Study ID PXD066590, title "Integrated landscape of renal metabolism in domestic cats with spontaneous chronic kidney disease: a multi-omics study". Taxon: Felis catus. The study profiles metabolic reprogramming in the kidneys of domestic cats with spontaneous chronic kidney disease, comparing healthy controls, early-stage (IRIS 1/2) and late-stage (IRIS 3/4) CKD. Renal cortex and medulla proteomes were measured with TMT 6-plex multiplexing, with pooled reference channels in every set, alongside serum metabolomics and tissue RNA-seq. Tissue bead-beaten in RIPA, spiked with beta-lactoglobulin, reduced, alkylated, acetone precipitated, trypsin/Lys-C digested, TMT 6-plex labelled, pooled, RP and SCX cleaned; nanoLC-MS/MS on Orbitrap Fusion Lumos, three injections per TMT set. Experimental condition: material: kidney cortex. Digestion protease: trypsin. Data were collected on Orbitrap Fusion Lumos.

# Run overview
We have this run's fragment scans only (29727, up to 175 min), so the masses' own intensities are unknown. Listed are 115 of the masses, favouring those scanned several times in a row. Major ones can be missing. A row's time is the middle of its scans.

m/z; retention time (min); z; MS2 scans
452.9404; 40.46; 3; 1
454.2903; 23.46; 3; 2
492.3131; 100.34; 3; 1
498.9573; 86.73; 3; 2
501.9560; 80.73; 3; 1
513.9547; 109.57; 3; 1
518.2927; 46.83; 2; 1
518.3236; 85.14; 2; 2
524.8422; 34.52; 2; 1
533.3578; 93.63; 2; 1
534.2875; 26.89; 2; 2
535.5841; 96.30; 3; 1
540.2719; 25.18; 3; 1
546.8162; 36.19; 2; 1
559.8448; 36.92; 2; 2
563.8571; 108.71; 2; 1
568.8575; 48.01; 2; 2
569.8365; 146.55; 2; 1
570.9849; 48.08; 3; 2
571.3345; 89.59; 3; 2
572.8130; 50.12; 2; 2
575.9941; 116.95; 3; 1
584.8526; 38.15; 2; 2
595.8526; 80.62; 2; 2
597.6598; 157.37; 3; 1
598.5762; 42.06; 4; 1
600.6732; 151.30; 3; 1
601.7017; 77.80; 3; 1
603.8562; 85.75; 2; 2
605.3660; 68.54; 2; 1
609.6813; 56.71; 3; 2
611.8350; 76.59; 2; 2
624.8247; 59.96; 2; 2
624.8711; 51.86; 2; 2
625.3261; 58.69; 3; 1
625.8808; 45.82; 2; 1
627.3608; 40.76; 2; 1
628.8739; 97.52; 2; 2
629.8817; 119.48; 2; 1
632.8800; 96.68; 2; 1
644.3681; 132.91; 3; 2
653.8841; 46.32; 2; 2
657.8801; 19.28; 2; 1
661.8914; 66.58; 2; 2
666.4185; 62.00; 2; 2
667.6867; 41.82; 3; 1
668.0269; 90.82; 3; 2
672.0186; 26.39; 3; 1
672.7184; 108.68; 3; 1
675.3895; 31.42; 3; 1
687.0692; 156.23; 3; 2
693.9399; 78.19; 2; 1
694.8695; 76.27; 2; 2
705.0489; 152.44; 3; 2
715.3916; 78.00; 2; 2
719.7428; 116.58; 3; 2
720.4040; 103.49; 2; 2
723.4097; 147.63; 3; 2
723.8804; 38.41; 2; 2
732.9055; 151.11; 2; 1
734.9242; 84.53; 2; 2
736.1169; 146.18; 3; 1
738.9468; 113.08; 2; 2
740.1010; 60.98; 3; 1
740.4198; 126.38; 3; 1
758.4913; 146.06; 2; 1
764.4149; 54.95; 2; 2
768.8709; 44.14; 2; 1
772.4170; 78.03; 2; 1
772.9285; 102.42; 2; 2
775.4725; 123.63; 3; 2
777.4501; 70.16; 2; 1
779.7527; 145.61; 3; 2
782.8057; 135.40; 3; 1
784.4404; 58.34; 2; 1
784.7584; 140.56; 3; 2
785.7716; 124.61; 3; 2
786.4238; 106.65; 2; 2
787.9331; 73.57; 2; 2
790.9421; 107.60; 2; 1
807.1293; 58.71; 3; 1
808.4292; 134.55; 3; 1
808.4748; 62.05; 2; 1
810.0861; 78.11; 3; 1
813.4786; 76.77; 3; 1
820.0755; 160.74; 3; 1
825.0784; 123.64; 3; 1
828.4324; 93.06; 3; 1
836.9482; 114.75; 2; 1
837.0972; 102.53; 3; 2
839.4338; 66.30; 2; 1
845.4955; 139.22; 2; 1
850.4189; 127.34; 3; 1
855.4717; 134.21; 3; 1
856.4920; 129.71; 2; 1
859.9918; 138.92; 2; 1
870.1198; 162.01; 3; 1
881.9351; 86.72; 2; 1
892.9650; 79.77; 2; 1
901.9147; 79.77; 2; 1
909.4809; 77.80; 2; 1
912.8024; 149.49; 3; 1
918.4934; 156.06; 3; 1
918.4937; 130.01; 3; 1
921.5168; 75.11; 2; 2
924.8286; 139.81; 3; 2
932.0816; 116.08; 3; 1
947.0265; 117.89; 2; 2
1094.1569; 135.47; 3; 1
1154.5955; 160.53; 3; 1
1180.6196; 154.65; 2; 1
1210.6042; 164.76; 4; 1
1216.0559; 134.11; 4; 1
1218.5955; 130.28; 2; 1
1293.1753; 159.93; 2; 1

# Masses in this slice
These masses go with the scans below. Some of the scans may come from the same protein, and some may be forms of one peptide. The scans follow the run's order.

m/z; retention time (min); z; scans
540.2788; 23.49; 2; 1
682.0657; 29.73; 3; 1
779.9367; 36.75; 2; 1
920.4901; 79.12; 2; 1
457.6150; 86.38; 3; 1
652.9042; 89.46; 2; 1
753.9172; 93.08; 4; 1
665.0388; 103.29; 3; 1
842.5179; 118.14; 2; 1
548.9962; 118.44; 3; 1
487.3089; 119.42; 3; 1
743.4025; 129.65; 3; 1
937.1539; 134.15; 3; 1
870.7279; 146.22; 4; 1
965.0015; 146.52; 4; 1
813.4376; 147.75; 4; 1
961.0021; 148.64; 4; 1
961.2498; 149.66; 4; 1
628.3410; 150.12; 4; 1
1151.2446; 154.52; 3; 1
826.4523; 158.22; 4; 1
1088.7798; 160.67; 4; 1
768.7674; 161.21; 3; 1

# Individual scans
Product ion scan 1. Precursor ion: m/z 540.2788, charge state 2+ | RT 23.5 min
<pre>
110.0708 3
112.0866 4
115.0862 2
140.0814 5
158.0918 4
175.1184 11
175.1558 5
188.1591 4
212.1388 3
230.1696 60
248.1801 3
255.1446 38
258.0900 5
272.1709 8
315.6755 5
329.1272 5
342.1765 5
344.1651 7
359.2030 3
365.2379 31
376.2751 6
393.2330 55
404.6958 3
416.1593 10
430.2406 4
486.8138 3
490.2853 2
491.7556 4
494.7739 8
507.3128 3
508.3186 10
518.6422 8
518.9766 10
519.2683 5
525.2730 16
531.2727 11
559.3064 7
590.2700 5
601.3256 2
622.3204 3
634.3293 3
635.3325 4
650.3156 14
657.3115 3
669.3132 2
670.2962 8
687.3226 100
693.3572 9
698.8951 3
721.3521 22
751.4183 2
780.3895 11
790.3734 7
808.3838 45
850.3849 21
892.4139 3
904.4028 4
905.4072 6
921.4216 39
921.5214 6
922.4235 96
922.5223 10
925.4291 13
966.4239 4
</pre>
Peptide: [+229.1629]-YPC[+57.0215]ASPR
Conf.: confident
Runners-up: none
Protein: Cytochrome P450 family 4 subfamily A member 11 (CYP4A11, A0ABI7ZPL5)
Peak labels: 112.09: Imm-R-NH3 | 158.09: y1-NH3 | 175.12: y1 | 230.17: tag ion | 255.14: y2-NH3 | 258.09: int PC[+57.0215] | 272.17: y2 | 329.13: int PC[+57.0215]A | 342.18: y3-NH3 | 344.17: y6 2+ | 359.20: y3 | 365.24: a1 | 393.23: b1 | 416.16: int PC[+57.0215]AS | 430.24: y4 | 490.29: b2 | 531.27: precursor-H2O 2+ | 590.27: y5 | 622.32: a3 | 650.32: b3 | 669.31: y6-H2O | 670.30: y6-NH3 | 687.32: y6 | 693.36: a4 | 721.35: b4 | 780.39: a5 | 790.37: b5-H2O | 808.38: b5

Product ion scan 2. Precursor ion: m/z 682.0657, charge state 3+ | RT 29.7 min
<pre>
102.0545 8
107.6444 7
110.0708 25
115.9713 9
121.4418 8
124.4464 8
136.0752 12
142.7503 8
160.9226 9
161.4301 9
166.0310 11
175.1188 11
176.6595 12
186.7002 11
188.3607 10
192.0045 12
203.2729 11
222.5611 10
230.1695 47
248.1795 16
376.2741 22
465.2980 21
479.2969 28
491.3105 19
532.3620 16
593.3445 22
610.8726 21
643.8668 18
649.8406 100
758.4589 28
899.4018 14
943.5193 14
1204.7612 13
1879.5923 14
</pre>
Peptide: [+229.1629]-QK[+229.1629]NQPMTPEGVK[+229.1629]
Conf.: fairly confident
Runners-up: none
Protein: Hydroxysteroid 17-beta dehydrogenase 4 (HSD17B4, A0ABI7YJV5)
Peak labels: 102.05: Imm-E | 230.17: tag ion | 376.27: y1 | 479.30: b4 2+ | 532.36: y3 | 593.34: b6 2+ | 643.87: b7 2+ | 758.46: y5

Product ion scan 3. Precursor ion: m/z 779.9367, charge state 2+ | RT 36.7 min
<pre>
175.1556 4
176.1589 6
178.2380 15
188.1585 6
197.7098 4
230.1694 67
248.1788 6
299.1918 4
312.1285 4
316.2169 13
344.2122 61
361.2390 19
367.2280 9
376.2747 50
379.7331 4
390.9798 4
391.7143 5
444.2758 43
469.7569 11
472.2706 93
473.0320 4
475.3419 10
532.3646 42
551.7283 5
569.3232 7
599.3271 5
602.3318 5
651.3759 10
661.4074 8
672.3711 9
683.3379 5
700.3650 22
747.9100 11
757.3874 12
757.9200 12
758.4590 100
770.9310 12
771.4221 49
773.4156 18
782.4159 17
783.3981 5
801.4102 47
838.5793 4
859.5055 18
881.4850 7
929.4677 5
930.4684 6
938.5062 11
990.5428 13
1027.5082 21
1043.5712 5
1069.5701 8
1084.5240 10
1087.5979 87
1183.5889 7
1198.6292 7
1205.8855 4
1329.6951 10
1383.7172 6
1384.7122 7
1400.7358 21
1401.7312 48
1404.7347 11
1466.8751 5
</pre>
Relative to scan 2, this peptide measures about 485.32 Da lighter. Recurring here: scan 2's y1, y3 and y5.
Peptide: [+229.1629]-NQPMTPEGVK[+229.1629]
Conf.: confident
Runners-up: none
Protein: Hydroxysteroid 17-beta dehydrogenase 4 (HSD17B4, A0ABI7YJV5)
Peak labels: 230.17: tag ion | 316.22: a1 | 344.21: b1 | 376.27: y1 | 379.73: y5 2+ | 444.28: a2 | 472.27: b2 | 475.34: y2 | 532.36: y3 | 569.32: b3 | 599.33: y9-H2O 2+ | 661.41: y4 | 672.37: a4 | 683.34: b4-NH3 | 700.37: b4 | 758.46: y5 | 770.93: precursor-H2O 2+ | 771.42: precursor-NH3 2+ | 773.42: a5 | 783.40: b5-H2O | 801.41: b5 | 859.51: y6 | 990.54: y7 | 1027.51: b7 | 1084.52: b8 | 1087.60: y8 | 1183.59: b9 | 1198.63: y9-NH3

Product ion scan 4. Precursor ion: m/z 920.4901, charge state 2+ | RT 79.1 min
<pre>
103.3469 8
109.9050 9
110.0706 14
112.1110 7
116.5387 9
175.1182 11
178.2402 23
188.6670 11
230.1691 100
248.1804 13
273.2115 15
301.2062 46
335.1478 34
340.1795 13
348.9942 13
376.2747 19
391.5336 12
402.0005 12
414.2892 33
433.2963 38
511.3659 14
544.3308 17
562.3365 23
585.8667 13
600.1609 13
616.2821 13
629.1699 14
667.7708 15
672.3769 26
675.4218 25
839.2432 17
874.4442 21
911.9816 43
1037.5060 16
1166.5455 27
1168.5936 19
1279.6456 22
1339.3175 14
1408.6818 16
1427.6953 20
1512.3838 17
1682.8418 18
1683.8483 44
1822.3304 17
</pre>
Peptide: [+229.1629]-ALEESNYELEGK[+229.1629]
Conf.: confident
Runners-up: none
Protein: Keratin, type I cytoskeletal 10 (KRT10, P13645, Homo sapiens) (or a close relative), a common contaminant
Peak labels: 230.17: tag ion | 273.21: a1 | 301.21: b1 | 376.27: y1 | 414.29: b2 | 433.30: y2 | 544.33: y3-H2O | 562.34: y3 | 672.38: b4 | 675.42: y4 | 911.98: precursor-NH3 2+ | 1168.59: y8 | 1279.65: y9-H2O | 1408.68: y10-H2O

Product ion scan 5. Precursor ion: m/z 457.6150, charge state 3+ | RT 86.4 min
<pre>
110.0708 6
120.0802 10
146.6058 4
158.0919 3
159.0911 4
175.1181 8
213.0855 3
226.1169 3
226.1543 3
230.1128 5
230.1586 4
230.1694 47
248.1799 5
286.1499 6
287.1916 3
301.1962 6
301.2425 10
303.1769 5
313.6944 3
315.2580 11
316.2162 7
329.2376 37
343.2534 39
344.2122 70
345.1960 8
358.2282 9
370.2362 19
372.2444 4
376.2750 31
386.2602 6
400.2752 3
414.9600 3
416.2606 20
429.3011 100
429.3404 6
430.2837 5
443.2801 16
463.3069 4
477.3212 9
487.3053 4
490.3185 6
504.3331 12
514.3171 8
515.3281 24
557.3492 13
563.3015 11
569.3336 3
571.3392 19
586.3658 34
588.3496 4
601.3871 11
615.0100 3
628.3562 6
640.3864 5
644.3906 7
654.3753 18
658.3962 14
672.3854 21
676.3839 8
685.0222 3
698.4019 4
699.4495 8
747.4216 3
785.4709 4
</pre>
Peptide: [+229.1629]-VNAGTLAVLQR
Conf.: confident
Runners-up: none
Protein: VWFA domain-containing protein (VWA8, A0ABI7Y807)
Peak labels: 158.09: y1-NH3 | 175.12: y1 | 230.11: int AGT | 230.17: tag ion | 286.15: y2-NH3 | 301.24: a1 | 303.18: y2 | 329.24: b1 | 416.26: y3 | 443.28: b2 | 514.32: b3 | 515.33: y4 | 569.33: y5-NH3 | 571.34: b4 | 586.37: y5 | 644.39: a5 | 654.38: b5-H2O | 672.39: b5 | 699.45: y6 | 785.47: b6

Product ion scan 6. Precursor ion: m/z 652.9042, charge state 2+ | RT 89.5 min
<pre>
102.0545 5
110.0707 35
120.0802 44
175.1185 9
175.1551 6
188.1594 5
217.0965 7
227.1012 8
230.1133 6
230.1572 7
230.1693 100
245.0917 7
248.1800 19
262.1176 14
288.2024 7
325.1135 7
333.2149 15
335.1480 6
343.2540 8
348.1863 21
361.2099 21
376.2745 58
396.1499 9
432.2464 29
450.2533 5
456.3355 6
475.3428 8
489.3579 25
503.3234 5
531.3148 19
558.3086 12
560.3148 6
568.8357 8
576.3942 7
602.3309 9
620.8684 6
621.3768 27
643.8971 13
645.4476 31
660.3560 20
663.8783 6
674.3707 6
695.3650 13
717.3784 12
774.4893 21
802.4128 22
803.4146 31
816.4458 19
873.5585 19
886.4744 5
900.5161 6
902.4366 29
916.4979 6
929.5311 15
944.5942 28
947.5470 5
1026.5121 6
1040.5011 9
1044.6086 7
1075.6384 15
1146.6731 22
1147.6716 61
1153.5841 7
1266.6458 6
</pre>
Peptide: [+229.1629]-MAVEGVLK[+229.1629]
Conf.: confident
Runners-up: none
Protein: VWFA domain-containing protein (VWA8, A0ABI7Y807)
Peak labels: 102.05: Imm-E | 230.17: tag ion | 333.21: a1 | 361.21: b1 | 376.27: y1 | 432.25: b2 | 489.36: y2 | 503.32: a3 | 531.31: b3 | 643.90: precursor-H2O 2+ | 645.45: y4 | 660.36: b4 | 717.38: b5 | 774.49: y5 | 816.45: b6 | 873.56: y6 | 929.53: b7 | 944.59: y7

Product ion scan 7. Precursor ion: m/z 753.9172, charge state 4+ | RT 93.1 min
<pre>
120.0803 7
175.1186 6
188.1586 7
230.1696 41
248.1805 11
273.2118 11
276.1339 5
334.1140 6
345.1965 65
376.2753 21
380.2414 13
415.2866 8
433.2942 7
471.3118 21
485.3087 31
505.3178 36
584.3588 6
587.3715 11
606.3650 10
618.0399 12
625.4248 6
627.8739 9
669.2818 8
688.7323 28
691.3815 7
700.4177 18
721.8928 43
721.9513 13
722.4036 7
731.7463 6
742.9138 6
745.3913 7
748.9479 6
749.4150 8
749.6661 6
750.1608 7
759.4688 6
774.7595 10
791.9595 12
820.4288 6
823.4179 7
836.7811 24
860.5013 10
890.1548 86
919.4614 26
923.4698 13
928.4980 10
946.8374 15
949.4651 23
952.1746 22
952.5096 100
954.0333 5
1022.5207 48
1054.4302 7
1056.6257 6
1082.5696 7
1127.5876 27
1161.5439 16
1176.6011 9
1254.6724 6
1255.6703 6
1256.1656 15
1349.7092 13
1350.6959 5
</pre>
Peptide: [+229.1629]-N[+0.9840]GK[+229.1629]PLPTSLQSLRPDEEADEK[+229.1629]
Conf.: confident
Runners-up: none
Protein: Major facilitator superfamily (MFS) profile domain-containing protein (SLC22A2, A0ABI7ZJU0)
Peak labels: 230.17: tag ion | 345.20: b1 | 376.28: y1 | 380.24: b3 2+ | 415.29: int GK[+229.1629] | 485.31: b5 2+ | 505.32: y2 | 584.36: b7 2+ | 618.04: b13 3+ | 625.42: int GK[+229.1629]PL | 627.87: b8 2+ | 688.73: b15 3+ | 691.38: y4 | 731.75: b16 3+ | 749.42: precursor-H2O 4+ | 749.67: precursor-H2O 4+ M+1 | 759.47: b3 | 774.76: b17 3+ | 791.96: b11 2+ | 820.43: y5 | 823.42: y12 2+ | 836.78: b19 3+ | 890.15: y20 3+ | 923.47: y14 2+ | 949.47: y6 | 1022.52: y16 2+ | 1127.59: y18 2+ | 1161.54: y8 | 1254.67: b19 2+

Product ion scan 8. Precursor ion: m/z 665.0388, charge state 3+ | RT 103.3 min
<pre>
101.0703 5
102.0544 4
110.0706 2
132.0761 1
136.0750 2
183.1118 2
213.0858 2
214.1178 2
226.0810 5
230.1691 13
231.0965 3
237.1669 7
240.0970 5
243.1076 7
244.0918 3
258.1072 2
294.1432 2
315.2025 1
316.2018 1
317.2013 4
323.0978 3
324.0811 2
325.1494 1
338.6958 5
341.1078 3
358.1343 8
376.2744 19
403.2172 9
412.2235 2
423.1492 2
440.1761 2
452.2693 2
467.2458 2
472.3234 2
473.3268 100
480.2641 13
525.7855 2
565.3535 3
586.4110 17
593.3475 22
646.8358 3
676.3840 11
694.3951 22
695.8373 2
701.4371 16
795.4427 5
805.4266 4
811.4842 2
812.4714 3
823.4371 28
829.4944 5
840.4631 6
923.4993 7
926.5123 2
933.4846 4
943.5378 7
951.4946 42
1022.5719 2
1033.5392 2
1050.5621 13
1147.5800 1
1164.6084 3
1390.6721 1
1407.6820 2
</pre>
Peptide: [+229.1629]-SYLTEQVNQDLPK[+229.1629]
Conf.: confident
Runners-up: none
Protein: phosphoenolpyruvate carboxykinase (GTP) (PCK2, A0ABI7ZXR9)
Peak labels: 101.07: Imm-Q | 102.05: Imm-E | 136.08: Imm-Y | 213.09: int TE-H2O | 214.12: int VN | 230.17: tag ion | 231.10: int TE | 237.17: y2 2+ | 240.10: int EQ-H2O | 243.11: int NQ | 244.09: int QD | 258.11: int EQ | 317.20: b1 | 358.13: int NQD | 376.27: y1 | 452.27: a2 | 473.33: y2 | 480.26: b2 | 565.35: a3 | 586.41: y3 | 593.35: b3 | 676.38: b4-H2O | 694.40: b4 | 701.44: y4 | 795.44: a5 | 805.43: b5-H2O | 811.48: y5-H2O | 812.47: y5-NH3 | 823.44: b5 | 829.49: y5 | 923.50: a6 | 926.51: y6-NH3 | 933.48: b6-H2O | 943.54: y6 | 951.49: b6 | 1022.57: a7 | 1033.54: b7-NH3 | 1050.56: b7 | 1147.58: b8-NH3 | 1164.61: b8 | 1390.67: b10-NH3 | 1407.68: b10

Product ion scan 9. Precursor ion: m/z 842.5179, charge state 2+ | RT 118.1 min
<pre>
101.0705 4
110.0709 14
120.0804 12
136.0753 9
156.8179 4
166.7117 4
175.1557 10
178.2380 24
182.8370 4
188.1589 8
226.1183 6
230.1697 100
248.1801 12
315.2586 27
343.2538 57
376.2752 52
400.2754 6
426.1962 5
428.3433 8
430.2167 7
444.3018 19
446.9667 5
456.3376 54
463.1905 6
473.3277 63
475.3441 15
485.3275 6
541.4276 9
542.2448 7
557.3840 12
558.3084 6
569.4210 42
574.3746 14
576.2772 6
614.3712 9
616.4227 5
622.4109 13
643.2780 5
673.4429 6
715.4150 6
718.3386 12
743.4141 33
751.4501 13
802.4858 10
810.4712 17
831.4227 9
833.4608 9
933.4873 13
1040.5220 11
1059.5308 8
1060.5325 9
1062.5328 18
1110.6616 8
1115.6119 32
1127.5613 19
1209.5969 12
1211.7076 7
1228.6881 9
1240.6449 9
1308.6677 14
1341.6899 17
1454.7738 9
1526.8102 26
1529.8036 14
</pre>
Peptide: [+229.1629]-LILPSEEVTPK[+229.1629]
Conf.: confident
Runners-up: none
Protein: VWFA domain-containing protein (VWA8, A0ABI7Y807)
Peak labels: 230.17: tag ion | 315.26: a1 | 343.25: b1 | 376.28: y1 | 428.34: a2 | 456.34: b2 | 473.33: y2 | 541.43: a3 | 542.24: int PSEEV | 558.31: y8 2+ | 569.42: b3 | 574.37: y3 | 673.44: y4 | 802.49: y5 | 1110.66: b8 | 1115.61: y8 | 1211.71: b9 | 1228.69: y9
Likely interfering peptide: [+229.1629]-LTLSC[+57.0215]EEFVK[+229.1629] [z=2] - 444.30: b2 | 475.34: y2 | 557.38: b3 | 622.41: y3 | 751.45: y4 | 933.49: b6 | 1040.52: y6 | 1062.53: b7 | 1127.56: y7 | 1209.60: b8 | 1240.64: y8 | 1308.67: b9 | 1341.69: y9

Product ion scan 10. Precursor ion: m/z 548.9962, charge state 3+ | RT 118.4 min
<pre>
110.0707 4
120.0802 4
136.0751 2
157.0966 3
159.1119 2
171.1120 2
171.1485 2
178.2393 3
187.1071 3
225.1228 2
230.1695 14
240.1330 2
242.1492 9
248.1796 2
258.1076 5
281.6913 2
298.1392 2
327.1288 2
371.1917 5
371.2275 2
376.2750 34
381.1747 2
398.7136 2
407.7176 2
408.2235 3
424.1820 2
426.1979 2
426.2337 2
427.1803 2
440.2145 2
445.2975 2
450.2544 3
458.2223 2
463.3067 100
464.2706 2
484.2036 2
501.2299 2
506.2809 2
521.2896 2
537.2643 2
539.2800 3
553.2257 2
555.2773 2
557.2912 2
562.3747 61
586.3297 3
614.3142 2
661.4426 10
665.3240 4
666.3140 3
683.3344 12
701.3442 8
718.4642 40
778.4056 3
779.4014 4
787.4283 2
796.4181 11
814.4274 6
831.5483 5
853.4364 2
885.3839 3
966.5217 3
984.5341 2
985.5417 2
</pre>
Peptide: IQESVGSIIGVVSK[+229.1629]
Conf.: confident
Runners-up: none
Protein: Hydroxysteroid 17-beta dehydrogenase 4 (HSD17B4, A0ABI7YJV5)
Peak labels: 157.10: int VG | 159.11: int SV-CO | 171.11: int IG | 187.11: int SV | 225.12: b2-NH3 | 230.17: tag ion | 242.15: b2 | 258.11: int QE | 281.69: y3 2+ | 371.19: b3 | 371.23: int GSII | 376.28: y1 | 440.21: b4-H2O | 445.30: y2-H2O | 458.22: b4 | 463.31: y2 | 539.28: b5-H2O | 557.29: b5 | 562.37: y3 | 614.31: b6 | 661.44: y4 | 683.33: b7-H2O | 701.34: b7 | 718.46: y5 | 796.42: b8-H2O | 814.43: b8 | 831.55: y6 | 966.52: b10-H2O | 984.53: b10 | 985.54: b10 M+1

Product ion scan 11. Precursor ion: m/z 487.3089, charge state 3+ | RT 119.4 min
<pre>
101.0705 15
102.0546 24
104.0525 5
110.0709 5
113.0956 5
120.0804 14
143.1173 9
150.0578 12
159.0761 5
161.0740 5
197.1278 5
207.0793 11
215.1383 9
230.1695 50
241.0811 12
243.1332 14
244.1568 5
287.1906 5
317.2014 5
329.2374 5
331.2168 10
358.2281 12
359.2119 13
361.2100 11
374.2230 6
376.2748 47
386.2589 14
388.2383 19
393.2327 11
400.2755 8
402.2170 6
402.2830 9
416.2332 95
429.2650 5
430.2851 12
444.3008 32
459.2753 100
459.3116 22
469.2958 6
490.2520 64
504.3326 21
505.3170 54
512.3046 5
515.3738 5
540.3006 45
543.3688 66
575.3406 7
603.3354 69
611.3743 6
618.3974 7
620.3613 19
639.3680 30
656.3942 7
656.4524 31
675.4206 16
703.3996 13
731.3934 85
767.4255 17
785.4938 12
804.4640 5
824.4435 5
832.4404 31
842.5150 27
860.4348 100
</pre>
Peptide: [+229.1629]-TLVLEGLEK[+229.1629]
Conf.: confident
Runners-up: none
Protein: VWFA domain-containing protein (VWA8, A0ABI7Y807)
Peak labels: 102.05: Imm-E | 230.17: tag ion | 244.16: y2-H2O 2+ | 331.22: b1 | 376.27: y1 | 444.30: b2 | 459.28: y6 2+ | 505.32: y2 | 515.37: a3 | 543.37: b3 | 618.40: y3 | 656.45: b4 | 675.42: y4 | 785.49: b5 | 804.46: y5 | 842.52: b6

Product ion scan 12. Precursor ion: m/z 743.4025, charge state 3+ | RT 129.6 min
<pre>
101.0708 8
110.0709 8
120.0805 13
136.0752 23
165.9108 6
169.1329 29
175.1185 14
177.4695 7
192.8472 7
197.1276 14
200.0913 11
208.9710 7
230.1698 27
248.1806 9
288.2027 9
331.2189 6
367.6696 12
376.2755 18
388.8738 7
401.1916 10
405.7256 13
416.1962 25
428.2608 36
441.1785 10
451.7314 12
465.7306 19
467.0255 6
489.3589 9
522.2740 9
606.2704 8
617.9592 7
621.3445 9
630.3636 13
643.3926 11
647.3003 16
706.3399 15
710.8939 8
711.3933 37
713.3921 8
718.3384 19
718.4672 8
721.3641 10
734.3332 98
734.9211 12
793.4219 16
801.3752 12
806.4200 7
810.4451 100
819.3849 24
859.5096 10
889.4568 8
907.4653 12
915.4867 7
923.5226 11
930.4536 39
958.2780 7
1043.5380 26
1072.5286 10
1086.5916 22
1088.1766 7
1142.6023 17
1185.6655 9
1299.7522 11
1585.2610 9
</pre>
Peptide: [+229.1629]-EC[+57.0215]SQPVLVYIPPQAELR
Conf.: confident
Runners-up: none
Protein: Acetyl-CoA carboxylase 1 (ACACA, A0ABI8ACI9)
Peak labels: 101.07: Imm-Q | 136.08: Imm-Y | 169.13: int PV-CO | 175.12: y1 | 197.13: int PV | 230.17: tag ion | 288.20: y2 | 331.22: a1 | 405.73: y7 2+ | 606.27: b3 | 706.34: a4 | 713.39: y6 | 734.33: b4 | 793.42: y7-NH3 | 810.45: y7 | 923.52: y8 | 930.45: b6 | 1043.54: b7 | 1086.59: y9 | 1142.60: b8 | 1185.67: y10

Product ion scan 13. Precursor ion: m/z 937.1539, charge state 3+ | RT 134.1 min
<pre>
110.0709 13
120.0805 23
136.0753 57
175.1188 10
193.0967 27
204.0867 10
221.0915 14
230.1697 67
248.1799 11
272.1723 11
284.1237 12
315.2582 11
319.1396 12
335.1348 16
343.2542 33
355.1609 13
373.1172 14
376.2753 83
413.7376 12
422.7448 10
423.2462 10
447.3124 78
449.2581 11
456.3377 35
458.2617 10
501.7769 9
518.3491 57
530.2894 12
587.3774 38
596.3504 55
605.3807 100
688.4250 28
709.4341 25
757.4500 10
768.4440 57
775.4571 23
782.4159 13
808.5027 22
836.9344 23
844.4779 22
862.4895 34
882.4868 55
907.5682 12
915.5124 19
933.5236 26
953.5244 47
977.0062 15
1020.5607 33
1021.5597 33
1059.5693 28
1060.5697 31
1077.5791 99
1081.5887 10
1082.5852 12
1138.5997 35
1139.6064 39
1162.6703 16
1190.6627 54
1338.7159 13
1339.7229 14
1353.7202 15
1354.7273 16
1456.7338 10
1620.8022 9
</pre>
Peptide: [+229.1629]-IIMTSSASGIYGNFGQANYSAAK[+229.1629]
Conf.: confident
Runners-up: none
Protein: Hydroxysteroid 17-beta dehydrogenase 4 (HSD17B4, A0ABI7YJV5)
Peak labels: 120.08: Imm-F | 136.08: Imm-Y | 193.10: int YG-CO | 221.09: int YG | 230.17: tag ion | 315.26: a1 | 319.14: int GNF | 335.13: int YGN | 343.25: b1 | 376.28: y1 | 447.31: y2 | 456.34: b2 | 518.35: y3 | 587.38: b3 | 605.38: y4 | 688.43: b4 | 757.45: b5-H2O | 768.44: y5 | 775.46: b5 | 844.48: b6-H2O | 862.49: b6 | 882.49: y6 | 915.51: b7-H2O | 933.52: b7 | 953.52: y7 | 1020.56: b8 | 1021.56: b8 M+1 | 1059.57: b9-H2O | 1060.57: b9-H2O M+1 | 1077.58: b9 | 1081.59: y8 | 1082.59: y8 M+1 | 1138.60: y9 | 1139.61: y9 M+1 | 1162.67: a10 | 1190.66: b10 | 1353.72: b11 | 1354.73: b11 M+1 | 1456.73: y12

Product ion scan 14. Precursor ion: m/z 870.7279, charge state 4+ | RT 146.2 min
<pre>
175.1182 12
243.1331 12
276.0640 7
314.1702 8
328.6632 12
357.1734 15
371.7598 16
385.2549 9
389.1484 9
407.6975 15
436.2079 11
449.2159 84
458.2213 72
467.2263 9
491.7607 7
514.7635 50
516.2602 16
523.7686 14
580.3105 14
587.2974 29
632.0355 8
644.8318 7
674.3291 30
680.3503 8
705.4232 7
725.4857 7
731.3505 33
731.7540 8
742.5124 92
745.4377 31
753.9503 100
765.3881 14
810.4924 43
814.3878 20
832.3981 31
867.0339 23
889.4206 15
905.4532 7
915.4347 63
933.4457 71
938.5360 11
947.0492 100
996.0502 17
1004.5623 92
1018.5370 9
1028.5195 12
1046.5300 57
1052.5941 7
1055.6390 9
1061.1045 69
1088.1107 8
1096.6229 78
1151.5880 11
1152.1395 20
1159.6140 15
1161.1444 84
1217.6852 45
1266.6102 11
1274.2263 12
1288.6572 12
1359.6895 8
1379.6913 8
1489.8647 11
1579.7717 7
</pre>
Peptide: [+229.1629]-DGNASGTTLLEALDC[+57.0215]ILPPTRPTDK[+229.1629]PLR
Conf.: confident
Runners-up: none
Protein: Elongation factor 1-alpha 1 (EEF1A1, Q66RN5)
Peak labels: 175.12: y1 | 243.13: int LE | 276.06: int DC[+57.0215] | 314.17: int LEA | 371.76: y4 2+ | 385.25: y3 | 389.15: int LDC[+57.0215] | 516.26: b3 | 587.30: b4 | 674.33: b5 | 705.42: y10 2+ | 725.49: y4-NH3 | 731.35: b6 | 742.51: y4 | 745.44: y11-NH3 2+ | 753.95: y11 2+ | 810.49: y12 2+ | 814.39: b7-H2O | 832.40: b7 | 867.03: y13 2+ | 905.45: a8 | 915.43: b8-H2O | 933.45: b8 | 938.54: y14-NH3 2+ | 947.05: y14 2+ | 996.05: y15-NH3 2+ | 1004.56: y15 2+ | 1018.54: a9 | 1028.52: b9-H2O | 1046.53: b9 | 1052.59: y16-NH3 2+ | 1055.64: y7 | 1061.10: y16 2+ | 1088.11: y17-NH3 2+ | 1096.62: y17 2+ | 1152.14: y18-H2O 2+ | 1159.61: b10 | 1161.14: y18 2+ | 1217.69: y19 2+ | 1274.23: y20 2+ | 1288.66: b11 | 1359.69: b12 | 1489.86: y11-NH3

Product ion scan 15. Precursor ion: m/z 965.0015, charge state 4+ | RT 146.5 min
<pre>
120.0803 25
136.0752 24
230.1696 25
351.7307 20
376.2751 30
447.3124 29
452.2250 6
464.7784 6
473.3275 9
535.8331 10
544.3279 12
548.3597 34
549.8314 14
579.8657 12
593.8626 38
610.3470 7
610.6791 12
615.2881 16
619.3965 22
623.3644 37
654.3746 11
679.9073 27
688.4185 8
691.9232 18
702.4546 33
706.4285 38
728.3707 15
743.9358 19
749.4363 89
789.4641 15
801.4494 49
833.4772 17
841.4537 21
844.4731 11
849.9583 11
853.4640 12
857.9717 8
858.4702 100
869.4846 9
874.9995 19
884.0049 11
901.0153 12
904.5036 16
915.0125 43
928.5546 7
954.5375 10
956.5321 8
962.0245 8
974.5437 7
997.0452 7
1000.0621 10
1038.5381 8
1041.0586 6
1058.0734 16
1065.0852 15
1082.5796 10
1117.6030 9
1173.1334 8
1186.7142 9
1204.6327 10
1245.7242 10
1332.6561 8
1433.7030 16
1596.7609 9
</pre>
Peptide: [+229.1629]-K[+229.1629]DPEGLFLQDNIVAEFSVDENGQM[+15.9949]SATAK[+229.1629]
Conf.: confident
Runners-up: none
Protein: Retinol binding protein 4 (RBP4, M5AXY1)
Peak labels: 120.08: Imm-F | 230.17: tag ion | 351.73: b2 2+ | 376.28: y1 | 447.31: y2 | 464.78: b4 2+ | 548.36: y3 | 549.83: b6 2+ | 619.40: y4 | 623.36: b7 2+ | 679.91: b8 2+ | 688.42: y5-H2O | 702.45: b2 | 706.43: y5 | 743.94: b9 2+ | 789.46: y6-CH4SO | 801.45: b10 2+ | 849.96: b11-NH3 2+ | 853.46: y6 | 858.47: b11 2+ | 915.01: b12 2+ | 928.55: b4 | 974.54: y8-CH4SO | 1000.06: b14 2+ | 1038.54: y8 | 1173.13: b17-NH3 2+ | 1245.72: b7 | 1332.66: y11-CH4SO

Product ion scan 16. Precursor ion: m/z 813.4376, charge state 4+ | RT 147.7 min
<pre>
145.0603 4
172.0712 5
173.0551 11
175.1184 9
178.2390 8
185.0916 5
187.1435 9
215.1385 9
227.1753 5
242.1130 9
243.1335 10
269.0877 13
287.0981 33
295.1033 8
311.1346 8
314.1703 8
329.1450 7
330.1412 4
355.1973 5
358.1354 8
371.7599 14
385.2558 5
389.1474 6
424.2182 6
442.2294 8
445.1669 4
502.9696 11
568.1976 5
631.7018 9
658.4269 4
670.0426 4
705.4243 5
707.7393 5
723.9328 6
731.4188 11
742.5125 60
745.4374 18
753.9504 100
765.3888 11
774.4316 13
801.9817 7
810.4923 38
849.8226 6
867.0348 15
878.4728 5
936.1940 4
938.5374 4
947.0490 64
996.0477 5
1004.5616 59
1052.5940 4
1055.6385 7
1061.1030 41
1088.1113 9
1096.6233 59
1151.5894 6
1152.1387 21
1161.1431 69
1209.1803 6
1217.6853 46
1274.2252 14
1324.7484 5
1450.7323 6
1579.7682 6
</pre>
Against scan 14, this peptide measures about 229.16 Da lighter. The peaks in common include scan 14's y13 2+, y14 2+, y15 2+, y16 2+, y17 2+, y18 2+, y19 2+ and y20 2+. Moved by the same mass: that scan's b3 to 287.10, b4 to 358.14, b5 to 445.17.
Peptide: DGNASGTTLLEALDC[+57.0215]ILPPTRPTDK[+229.1629]PLR
Conf.: confident
Runners-up: none
Protein: Elongation factor 1-alpha 1 (EEF1A1, Q66RN5)
Peak labels: 145.06: a2 | 172.07: int GN | 173.06: b2 | 175.12: y1 | 187.14: int TL-CO | 215.14: int TL | 227.18: int LL | 243.13: int LE | 269.09: b3-H2O | 287.10: b3 | 314.17: int LEA | 330.14: a4 | 358.14: b4 | 371.76: y4 2+ | 385.26: y3 | 389.15: int LDC[+57.0215] | 445.17: b5 | 502.97: y11 3+ | 631.70: y14 3+ | 670.04: y15 3+ | 705.42: y10 2+ | 707.74: y16 3+ | 731.42: y17 3+ | 742.51: y4 | 745.44: y11-NH3 2+ | 753.95: y11 2+ | 774.43: y18 3+ | 801.98: y12-NH3 2+ | 810.49: y12 2+ | 849.82: y20 3+ | 867.03: y13 2+ | 936.19: y23 3+ | 938.54: y14-NH3 2+ | 947.05: y14 2+ | 996.05: y15-NH3 2+ | 1004.56: y15 2+ | 1052.59: y16-NH3 2+ | 1055.64: y7 | 1061.10: y16 2+ | 1088.11: y17-NH3 2+ | 1096.62: y17 2+ | 1152.14: y18-H2O 2+ | 1161.14: y18 2+ | 1209.18: y19-NH3 2+ | 1217.69: y19 2+ | 1274.23: y20 2+ | 1324.75: y21 2+

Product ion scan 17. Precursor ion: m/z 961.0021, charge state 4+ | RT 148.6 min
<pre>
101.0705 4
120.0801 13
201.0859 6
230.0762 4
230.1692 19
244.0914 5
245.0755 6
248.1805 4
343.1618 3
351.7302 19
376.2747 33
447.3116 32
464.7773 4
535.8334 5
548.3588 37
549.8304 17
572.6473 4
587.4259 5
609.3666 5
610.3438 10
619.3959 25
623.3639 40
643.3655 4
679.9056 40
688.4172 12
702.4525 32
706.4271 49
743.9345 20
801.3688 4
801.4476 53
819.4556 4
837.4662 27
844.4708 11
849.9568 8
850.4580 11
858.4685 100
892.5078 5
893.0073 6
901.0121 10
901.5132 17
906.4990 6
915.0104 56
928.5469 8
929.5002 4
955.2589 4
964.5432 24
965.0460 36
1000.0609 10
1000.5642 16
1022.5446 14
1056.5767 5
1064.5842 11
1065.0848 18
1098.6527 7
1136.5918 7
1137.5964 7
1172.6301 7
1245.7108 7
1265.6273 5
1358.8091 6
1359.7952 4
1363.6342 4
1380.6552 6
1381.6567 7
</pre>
Relative to scan 15, this peptide measures about 16.00 Da lighter. Shared peaks include scan 15's b11 2+, b12 2+, b14 2+, y1, y2, y3, y4 and y5. Moved by the same mass: scan 15's y6 to 837.47, y8 to 1022.54.
Peptide: [+229.1629]-K[+229.1629]DPEGLFLQDNIVAEFSVDENGQMSATAK[+229.1629]
Conf.: confident
Runners-up: none
Protein: Retinol binding protein 4 (RBP4, M5AXY1)
Peak labels: 101.07: Imm-Q | 120.08: Imm-F | 201.09: int AE | 230.08: int DN | 230.17: tag ion | 244.09: int QD | 245.08: int DE | 343.16: int DNI | 351.73: b2 2+ | 376.27: y1 | 447.31: y2 | 464.78: b4 2+ | 548.36: y3 | 549.83: b6 2+ | 587.43: b1 | 619.40: y4 | 623.36: b7 2+ | 679.91: b8 2+ | 688.42: y5-H2O | 702.45: b2 | 706.43: y5 | 743.93: b9 2+ | 801.45: b10 2+ | 819.46: y6-H2O | 837.47: y6 | 849.96: b11-NH3 2+ | 850.46: b11-NH3 2+ M+1 | 858.47: b11 2+ | 906.50: b12-NH3 2+ | 915.01: b12 2+ | 928.55: b4 | 964.54: b13 2+ | 965.05: b13 2+ M+1 | 1000.06: b14 2+ | 1000.56: b14 2+ M+1 | 1022.54: y8 | 1064.58: b15 2+ | 1065.08: b15 2+ M+1 | 1098.65: b6 | 1136.59: y9 | 1137.60: y9 M+1 | 1172.63: b17-H2O 2+ | 1245.71: b7 | 1265.63: y10 | 1358.81: b8 | 1363.63: y11-NH3 | 1380.66: y11 | 1381.66: y11 M+1

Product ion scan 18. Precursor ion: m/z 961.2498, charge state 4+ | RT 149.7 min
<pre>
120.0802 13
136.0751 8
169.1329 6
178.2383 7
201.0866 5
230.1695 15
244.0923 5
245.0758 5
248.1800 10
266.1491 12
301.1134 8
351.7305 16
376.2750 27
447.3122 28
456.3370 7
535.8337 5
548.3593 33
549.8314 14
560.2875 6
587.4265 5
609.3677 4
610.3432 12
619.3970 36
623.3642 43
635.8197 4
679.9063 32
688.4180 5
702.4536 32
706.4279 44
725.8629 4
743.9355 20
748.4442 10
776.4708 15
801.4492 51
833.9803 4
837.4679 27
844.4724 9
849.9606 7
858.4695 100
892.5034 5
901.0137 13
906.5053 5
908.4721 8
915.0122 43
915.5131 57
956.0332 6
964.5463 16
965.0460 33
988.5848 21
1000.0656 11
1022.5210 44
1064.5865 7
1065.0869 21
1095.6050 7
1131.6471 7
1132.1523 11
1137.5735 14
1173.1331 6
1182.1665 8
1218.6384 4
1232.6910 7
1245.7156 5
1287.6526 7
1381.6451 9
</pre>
Against scan 17, this peptide measures about 0.99 Da heavier. Recurring here: that scan's b14 2+, b15 2+, y1, y2, y3, y4, y5 and y6. Shifted by that mass: that scan's y9 to 1137.57, y11 to 1381.65.
Peptide: [+229.1629]-K[+229.1629]DPEGLFLQDNIVAEFSVDEN[+0.9840]GQMSATAK[+229.1629]
Conf.: confident
Runners-up: none
Protein: Retinol binding protein 4 (RBP4, M5AXY1)
Peak labels: 120.08: Imm-F | 201.09: int AE | 230.17: tag ion | 244.09: int QD | 245.08: int DE | 301.11: int N[+0.9840]GQ | 351.73: b2 2+ | 376.28: y1 | 447.31: y2 | 548.36: y3 | 549.83: b6 2+ | 560.29: y9-H2O 2+ | 587.43: b1 | 619.40: y4 | 623.36: b7 2+ | 679.91: b8 2+ | 688.42: y5-H2O | 702.45: b2 | 706.43: y5 | 743.94: b9 2+ | 801.45: b10 2+ | 837.47: y6 | 849.96: b11-NH3 2+ | 858.47: b11 2+ | 906.51: b12-NH3 2+ | 915.01: b12 2+ | 915.51: b12 2+ M+1 | 956.03: b13-NH3 2+ | 964.55: b13 2+ | 965.05: b13 2+ M+1 | 1000.07: b14 2+ | 1064.59: b15 2+ | 1137.57: y9 | 1173.13: b17-NH3 2+ | 1245.72: b7 | 1381.65: y11

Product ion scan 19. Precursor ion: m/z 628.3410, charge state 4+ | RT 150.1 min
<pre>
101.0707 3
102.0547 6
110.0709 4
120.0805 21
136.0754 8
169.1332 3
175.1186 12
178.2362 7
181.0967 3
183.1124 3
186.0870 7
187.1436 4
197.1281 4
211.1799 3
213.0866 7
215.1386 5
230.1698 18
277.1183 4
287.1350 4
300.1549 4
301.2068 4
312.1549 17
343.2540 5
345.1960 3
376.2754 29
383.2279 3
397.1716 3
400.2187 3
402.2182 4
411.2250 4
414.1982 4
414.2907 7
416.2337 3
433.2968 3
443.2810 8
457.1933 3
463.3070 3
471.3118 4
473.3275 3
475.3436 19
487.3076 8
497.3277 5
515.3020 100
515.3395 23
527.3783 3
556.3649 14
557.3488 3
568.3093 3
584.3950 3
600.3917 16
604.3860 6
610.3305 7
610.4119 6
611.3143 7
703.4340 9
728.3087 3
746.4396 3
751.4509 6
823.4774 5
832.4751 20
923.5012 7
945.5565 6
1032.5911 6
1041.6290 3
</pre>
Peptide: [+229.1629]-NVIFEISPTEEVGDFEVK[+229.1629]
Conf.: confident
Runners-up: none
Protein: IQ motif containing GTPase activating protein 1 (IQGAP1, A0ABI7Y4J9)
Peak labels: 102.05: Imm-E | 120.08: Imm-F | 230.17: tag ion | 376.28: y1 | 443.28: b2 | 457.19: int PTEE | 475.34: y2 | 556.36: b3 | 604.39: y3 | 703.43: b4 | 751.45: y4 | 832.48: b5 | 923.50: y6 | 945.56: b6 | 1032.59: b7

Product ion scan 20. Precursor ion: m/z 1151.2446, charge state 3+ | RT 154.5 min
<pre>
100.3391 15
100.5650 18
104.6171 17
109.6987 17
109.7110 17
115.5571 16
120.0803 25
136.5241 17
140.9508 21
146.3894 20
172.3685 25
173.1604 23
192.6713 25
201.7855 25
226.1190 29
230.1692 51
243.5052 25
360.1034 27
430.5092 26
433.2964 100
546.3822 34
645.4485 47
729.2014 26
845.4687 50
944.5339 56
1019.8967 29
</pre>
Peptide: [+229.1629]-VYQGPAVGSADTTFTLSDEDFM[+15.9949]EVVLGK[+229.1629] with an M+1 precursor
Conf.: tentative
Runners-up: none
Protein: Hydroxysteroid 17-beta dehydrogenase 4 (HSD17B4, A0ABI7YJV5), if the peptide is right
Peak labels: 120.08: Imm-F | 226.12: int GPA | 230.17: tag ion | 360.10: int DED | 433.30: y2 | 546.38: y3 | 645.45: y4 | 845.47: b6 | 944.53: b7

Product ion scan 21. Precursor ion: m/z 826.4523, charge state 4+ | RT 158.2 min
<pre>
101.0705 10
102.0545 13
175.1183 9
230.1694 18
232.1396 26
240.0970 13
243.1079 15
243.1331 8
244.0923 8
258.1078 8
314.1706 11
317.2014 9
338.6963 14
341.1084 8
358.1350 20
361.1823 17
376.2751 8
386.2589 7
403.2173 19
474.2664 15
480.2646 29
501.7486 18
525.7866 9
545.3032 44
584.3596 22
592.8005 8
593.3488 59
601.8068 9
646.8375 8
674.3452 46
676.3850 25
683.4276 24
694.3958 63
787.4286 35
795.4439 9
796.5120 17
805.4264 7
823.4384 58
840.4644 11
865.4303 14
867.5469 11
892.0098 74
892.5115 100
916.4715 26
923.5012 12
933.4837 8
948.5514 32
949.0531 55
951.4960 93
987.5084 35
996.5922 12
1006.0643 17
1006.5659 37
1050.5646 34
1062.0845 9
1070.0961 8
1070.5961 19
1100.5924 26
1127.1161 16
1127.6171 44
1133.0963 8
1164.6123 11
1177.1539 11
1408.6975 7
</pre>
Relative to scan 8, the neutral mass is about 1309.69 Da heavier. Shared peaks include scan 8's b1, b2, b3, b4, b5, b6, b7 and b8. Shifted by that mass, divided by the ion's charge: scan 8's y2 2+ to 892.01 (y14 2+ here).
Peptide: [+229.1629]-SYLTEQVNQDLPK[+229.1629]EVLAELEALEGR
Conf.: confident
Runners-up: none
Protein: phosphoenolpyruvate carboxykinase (GTP) (PCK2, A0ABI7ZXR9)
Peak labels: 101.07: Imm-Q | 102.05: Imm-E | 175.12: y1 | 230.17: tag ion | 232.14: y2 | 240.10: int EQ-H2O | 243.11: int NQ | 243.13: int EL | 244.09: int QD | 258.11: int EQ | 314.17: int LAE | 317.20: b1 | 358.14: int NQD | 361.18: y3 | 474.27: y4 | 480.26: b2 | 545.30: y5 | 584.36: int PK[+229.1629]E | 593.35: b3 | 674.35: y6 | 676.39: b4-H2O | 683.43: int DLPK[+229.1629] | 694.40: b4 | 787.43: y7 | 795.44: a5 | 796.51: int PK[+229.1629]EVL | 805.43: b5-H2O | 823.44: b5 | 867.55: int PK[+229.1629]EVLA | 892.01: y14 2+ | 892.51: y14 2+ M+1 | 916.47: y8 | 923.50: a6 | 933.48: b6-H2O | 948.55: y15 2+ | 949.05: y15 2+ M+1 | 951.50: b6 | 987.51: y9 | 1006.06: y16 2+ | 1006.57: y16 2+ M+1 | 1050.56: b7 | 1070.10: y17 2+ | 1070.60: y17 2+ M+1 | 1100.59: y10 | 1127.12: y18 2+ | 1164.61: b8

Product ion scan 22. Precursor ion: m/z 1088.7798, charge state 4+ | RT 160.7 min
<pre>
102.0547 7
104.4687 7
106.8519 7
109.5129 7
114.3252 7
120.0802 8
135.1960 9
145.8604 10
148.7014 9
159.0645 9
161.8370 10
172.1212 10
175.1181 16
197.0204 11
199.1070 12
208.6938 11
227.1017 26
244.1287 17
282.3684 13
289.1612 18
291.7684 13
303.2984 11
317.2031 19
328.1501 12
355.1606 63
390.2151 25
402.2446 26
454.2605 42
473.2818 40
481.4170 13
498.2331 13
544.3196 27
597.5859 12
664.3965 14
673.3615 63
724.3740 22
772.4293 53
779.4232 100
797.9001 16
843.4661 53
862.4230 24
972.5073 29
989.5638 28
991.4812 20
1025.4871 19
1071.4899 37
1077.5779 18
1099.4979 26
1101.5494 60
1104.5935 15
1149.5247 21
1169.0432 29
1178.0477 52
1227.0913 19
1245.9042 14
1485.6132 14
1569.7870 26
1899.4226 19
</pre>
Peptide: [+229.1629]-SHPLDPINTQDFEQEC[+57.0215]GVGVMVTPEQIEEAVEAAINR
Conf.: confident
Runners-up: none
Protein: glutamine--tRNA ligase (QARS1, A0ABI8ASW9)
Peak labels: 102.05: Imm-E | 120.08: Imm-F | 175.12: y1 | 199.11: int TP | 227.10: int PE | 289.16: y2 | 317.20: b1 | 328.15: int TPE | 355.16: int PEQ | 390.22: b5 2+ | 402.24: y3 | 454.26: b2 | 473.28: y4 | 544.32: y5 | 664.40: b4 | 673.36: y6 | 724.37: b11 2+ | 772.43: y7 | 779.42: b5 | 797.90: b12 2+ | 843.47: y8 | 862.42: b13 2+ | 972.51: y9 | 989.56: b7 | 1099.50: b17 2+ | 1101.55: y10 | 1169.04: b19-NH3 2+ | 1227.09: b20 2+

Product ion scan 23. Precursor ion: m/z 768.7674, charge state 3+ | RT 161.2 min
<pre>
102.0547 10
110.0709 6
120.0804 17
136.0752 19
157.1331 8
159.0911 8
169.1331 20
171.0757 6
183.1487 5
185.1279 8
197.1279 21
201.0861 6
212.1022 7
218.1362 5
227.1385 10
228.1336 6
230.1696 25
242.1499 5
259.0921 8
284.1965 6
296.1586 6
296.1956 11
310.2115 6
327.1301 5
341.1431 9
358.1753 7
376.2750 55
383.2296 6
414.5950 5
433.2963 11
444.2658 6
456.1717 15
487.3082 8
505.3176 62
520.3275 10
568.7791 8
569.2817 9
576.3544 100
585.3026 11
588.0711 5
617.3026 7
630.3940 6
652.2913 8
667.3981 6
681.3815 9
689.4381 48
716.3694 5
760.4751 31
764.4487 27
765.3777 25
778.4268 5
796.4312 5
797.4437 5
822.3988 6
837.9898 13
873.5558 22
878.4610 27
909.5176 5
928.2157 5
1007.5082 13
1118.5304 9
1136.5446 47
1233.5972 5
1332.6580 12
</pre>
Peptide: DPNEPVLLEEPVVLALAEK[+229.1629]
Conf.: confident
Runners-up: none
Protein: Aldo-keto reductase family 1 member A1 (AKR1A1, A0ABI8A0B5)
Peak labels: 102.05: Imm-E | 157.13: int LA-CO | 169.13: int PV-CO | 185.13: int LA | 197.13: int PV | 201.09: int AE | 212.10: int PN | 230.17: tag ion | 259.09: int EE | 284.20: int VLA | 296.20: int PVV | 310.21: int PVL | 327.13: b3 | 341.14: int PNE | 376.28: y1 | 456.17: b4 | 487.31: y2-H2O | 505.32: y2 | 576.35: y3 | 652.29: b6 | 681.38: int PVLLEE | 689.44: y4 | 760.48: y5 | 765.38: b7 | 873.56: y6 | 878.46: b8 | 1007.51: b9 | 1118.53: b10-H2O | 1136.54: b10 | 1233.60: b11 | 1332.66: b12

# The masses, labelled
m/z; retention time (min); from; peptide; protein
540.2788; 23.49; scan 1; [+229.1629]-YPC[+57.0215]ASPR; CYP4A11
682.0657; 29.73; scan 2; [+229.1629]-QK[+229.1629]NQPMTPEGVK[+229.1629]; HSD17B4
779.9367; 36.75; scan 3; [+229.1629]-NQPMTPEGVK[+229.1629]; HSD17B4
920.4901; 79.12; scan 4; [+229.1629]-ALEESNYELEGK[+229.1629]; KRT10 of Homo sapiens (or a close relative), a contaminant
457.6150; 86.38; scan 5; [+229.1629]-VNAGTLAVLQR; VWA8
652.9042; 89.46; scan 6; [+229.1629]-MAVEGVLK[+229.1629]; VWA8
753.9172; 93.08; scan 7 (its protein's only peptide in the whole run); [+229.1629]-N[+0.9840]GK[+229.1629]PLPTSLQSLRPDEEADEK[+229.1629]; SLC22A2 (rests on one peptide)
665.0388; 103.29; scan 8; [+229.1629]-SYLTEQVNQDLPK[+229.1629]; PCK2
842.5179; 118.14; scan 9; [+229.1629]-LILPSEEVTPK[+229.1629]; VWA8
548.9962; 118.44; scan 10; IQESVGSIIGVVSK[+229.1629]; HSD17B4
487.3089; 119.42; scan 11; [+229.1629]-TLVLEGLEK[+229.1629]; VWA8
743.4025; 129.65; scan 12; [+229.1629]-EC[+57.0215]SQPVLVYIPPQAELR; ACACA
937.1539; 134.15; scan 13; [+229.1629]-IIMTSSASGIYGNFGQANYSAAK[+229.1629]; HSD17B4
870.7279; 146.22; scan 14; [+229.1629]-DGNASGTTLLEALDC[+57.0215]ILPPTRPTDK[+229.1629]PLR; EEF1A1
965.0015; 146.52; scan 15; [+229.1629]-K[+229.1629]DPEGLFLQDNIVAEFSVDENGQM[+15.9949]SATAK[+229.1629]; RBP4
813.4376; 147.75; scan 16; DGNASGTTLLEALDC[+57.0215]ILPPTRPTDK[+229.1629]PLR; EEF1A1
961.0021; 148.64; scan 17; [+229.1629]-K[+229.1629]DPEGLFLQDNIVAEFSVDENGQMSATAK[+229.1629]; RBP4
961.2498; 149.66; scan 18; [+229.1629]-K[+229.1629]DPEGLFLQDNIVAEFSVDEN[+0.9840]GQMSATAK[+229.1629]; RBP4
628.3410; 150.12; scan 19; [+229.1629]-NVIFEISPTEEVGDFEVK[+229.1629]; IQGAP1
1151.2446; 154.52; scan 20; [+229.1629]-VYQGPAVGSADTTFTLSDEDFM[+15.9949]EVVLGK[+229.1629] with an M+1 precursor (uncertain); HSD17B4, if the peptide is right
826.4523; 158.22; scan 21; [+229.1629]-SYLTEQVNQDLPK[+229.1629]EVLAELEALEGR; PCK2
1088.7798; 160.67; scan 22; [+229.1629]-SHPLDPINTQDFEQEC[+57.0215]GVGVMVTPEQIEEAVEAAINR; QARS1
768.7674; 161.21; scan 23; DPNEPVLLEEPVVLALAEK[+229.1629]; AKR1A1

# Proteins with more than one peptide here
- Scans 2, 3, 10 and 13: 4 peptides of Hydroxysteroid 17-beta dehydrogenase 4 (HSD17B4, A0ABI7YJV5). These scans cover residues 147-169, 260-271 and 289-302 of its 737 residues. Scan 20 may belong here too.
- Scans 5, 6, 9 and 11: 4 peptides of VWFA domain-containing protein (VWA8, A0ABI7Y807). These scans cover residues 172-180, 353-360, 519-529 and 1205-1215 of its 1906 residues.
- Scans 8 and 21: 2 peptides of phosphoenolpyruvate carboxykinase (GTP) (PCK2, A0ABI7ZXR9). These scans cover residues 612-636 of its 640 residues.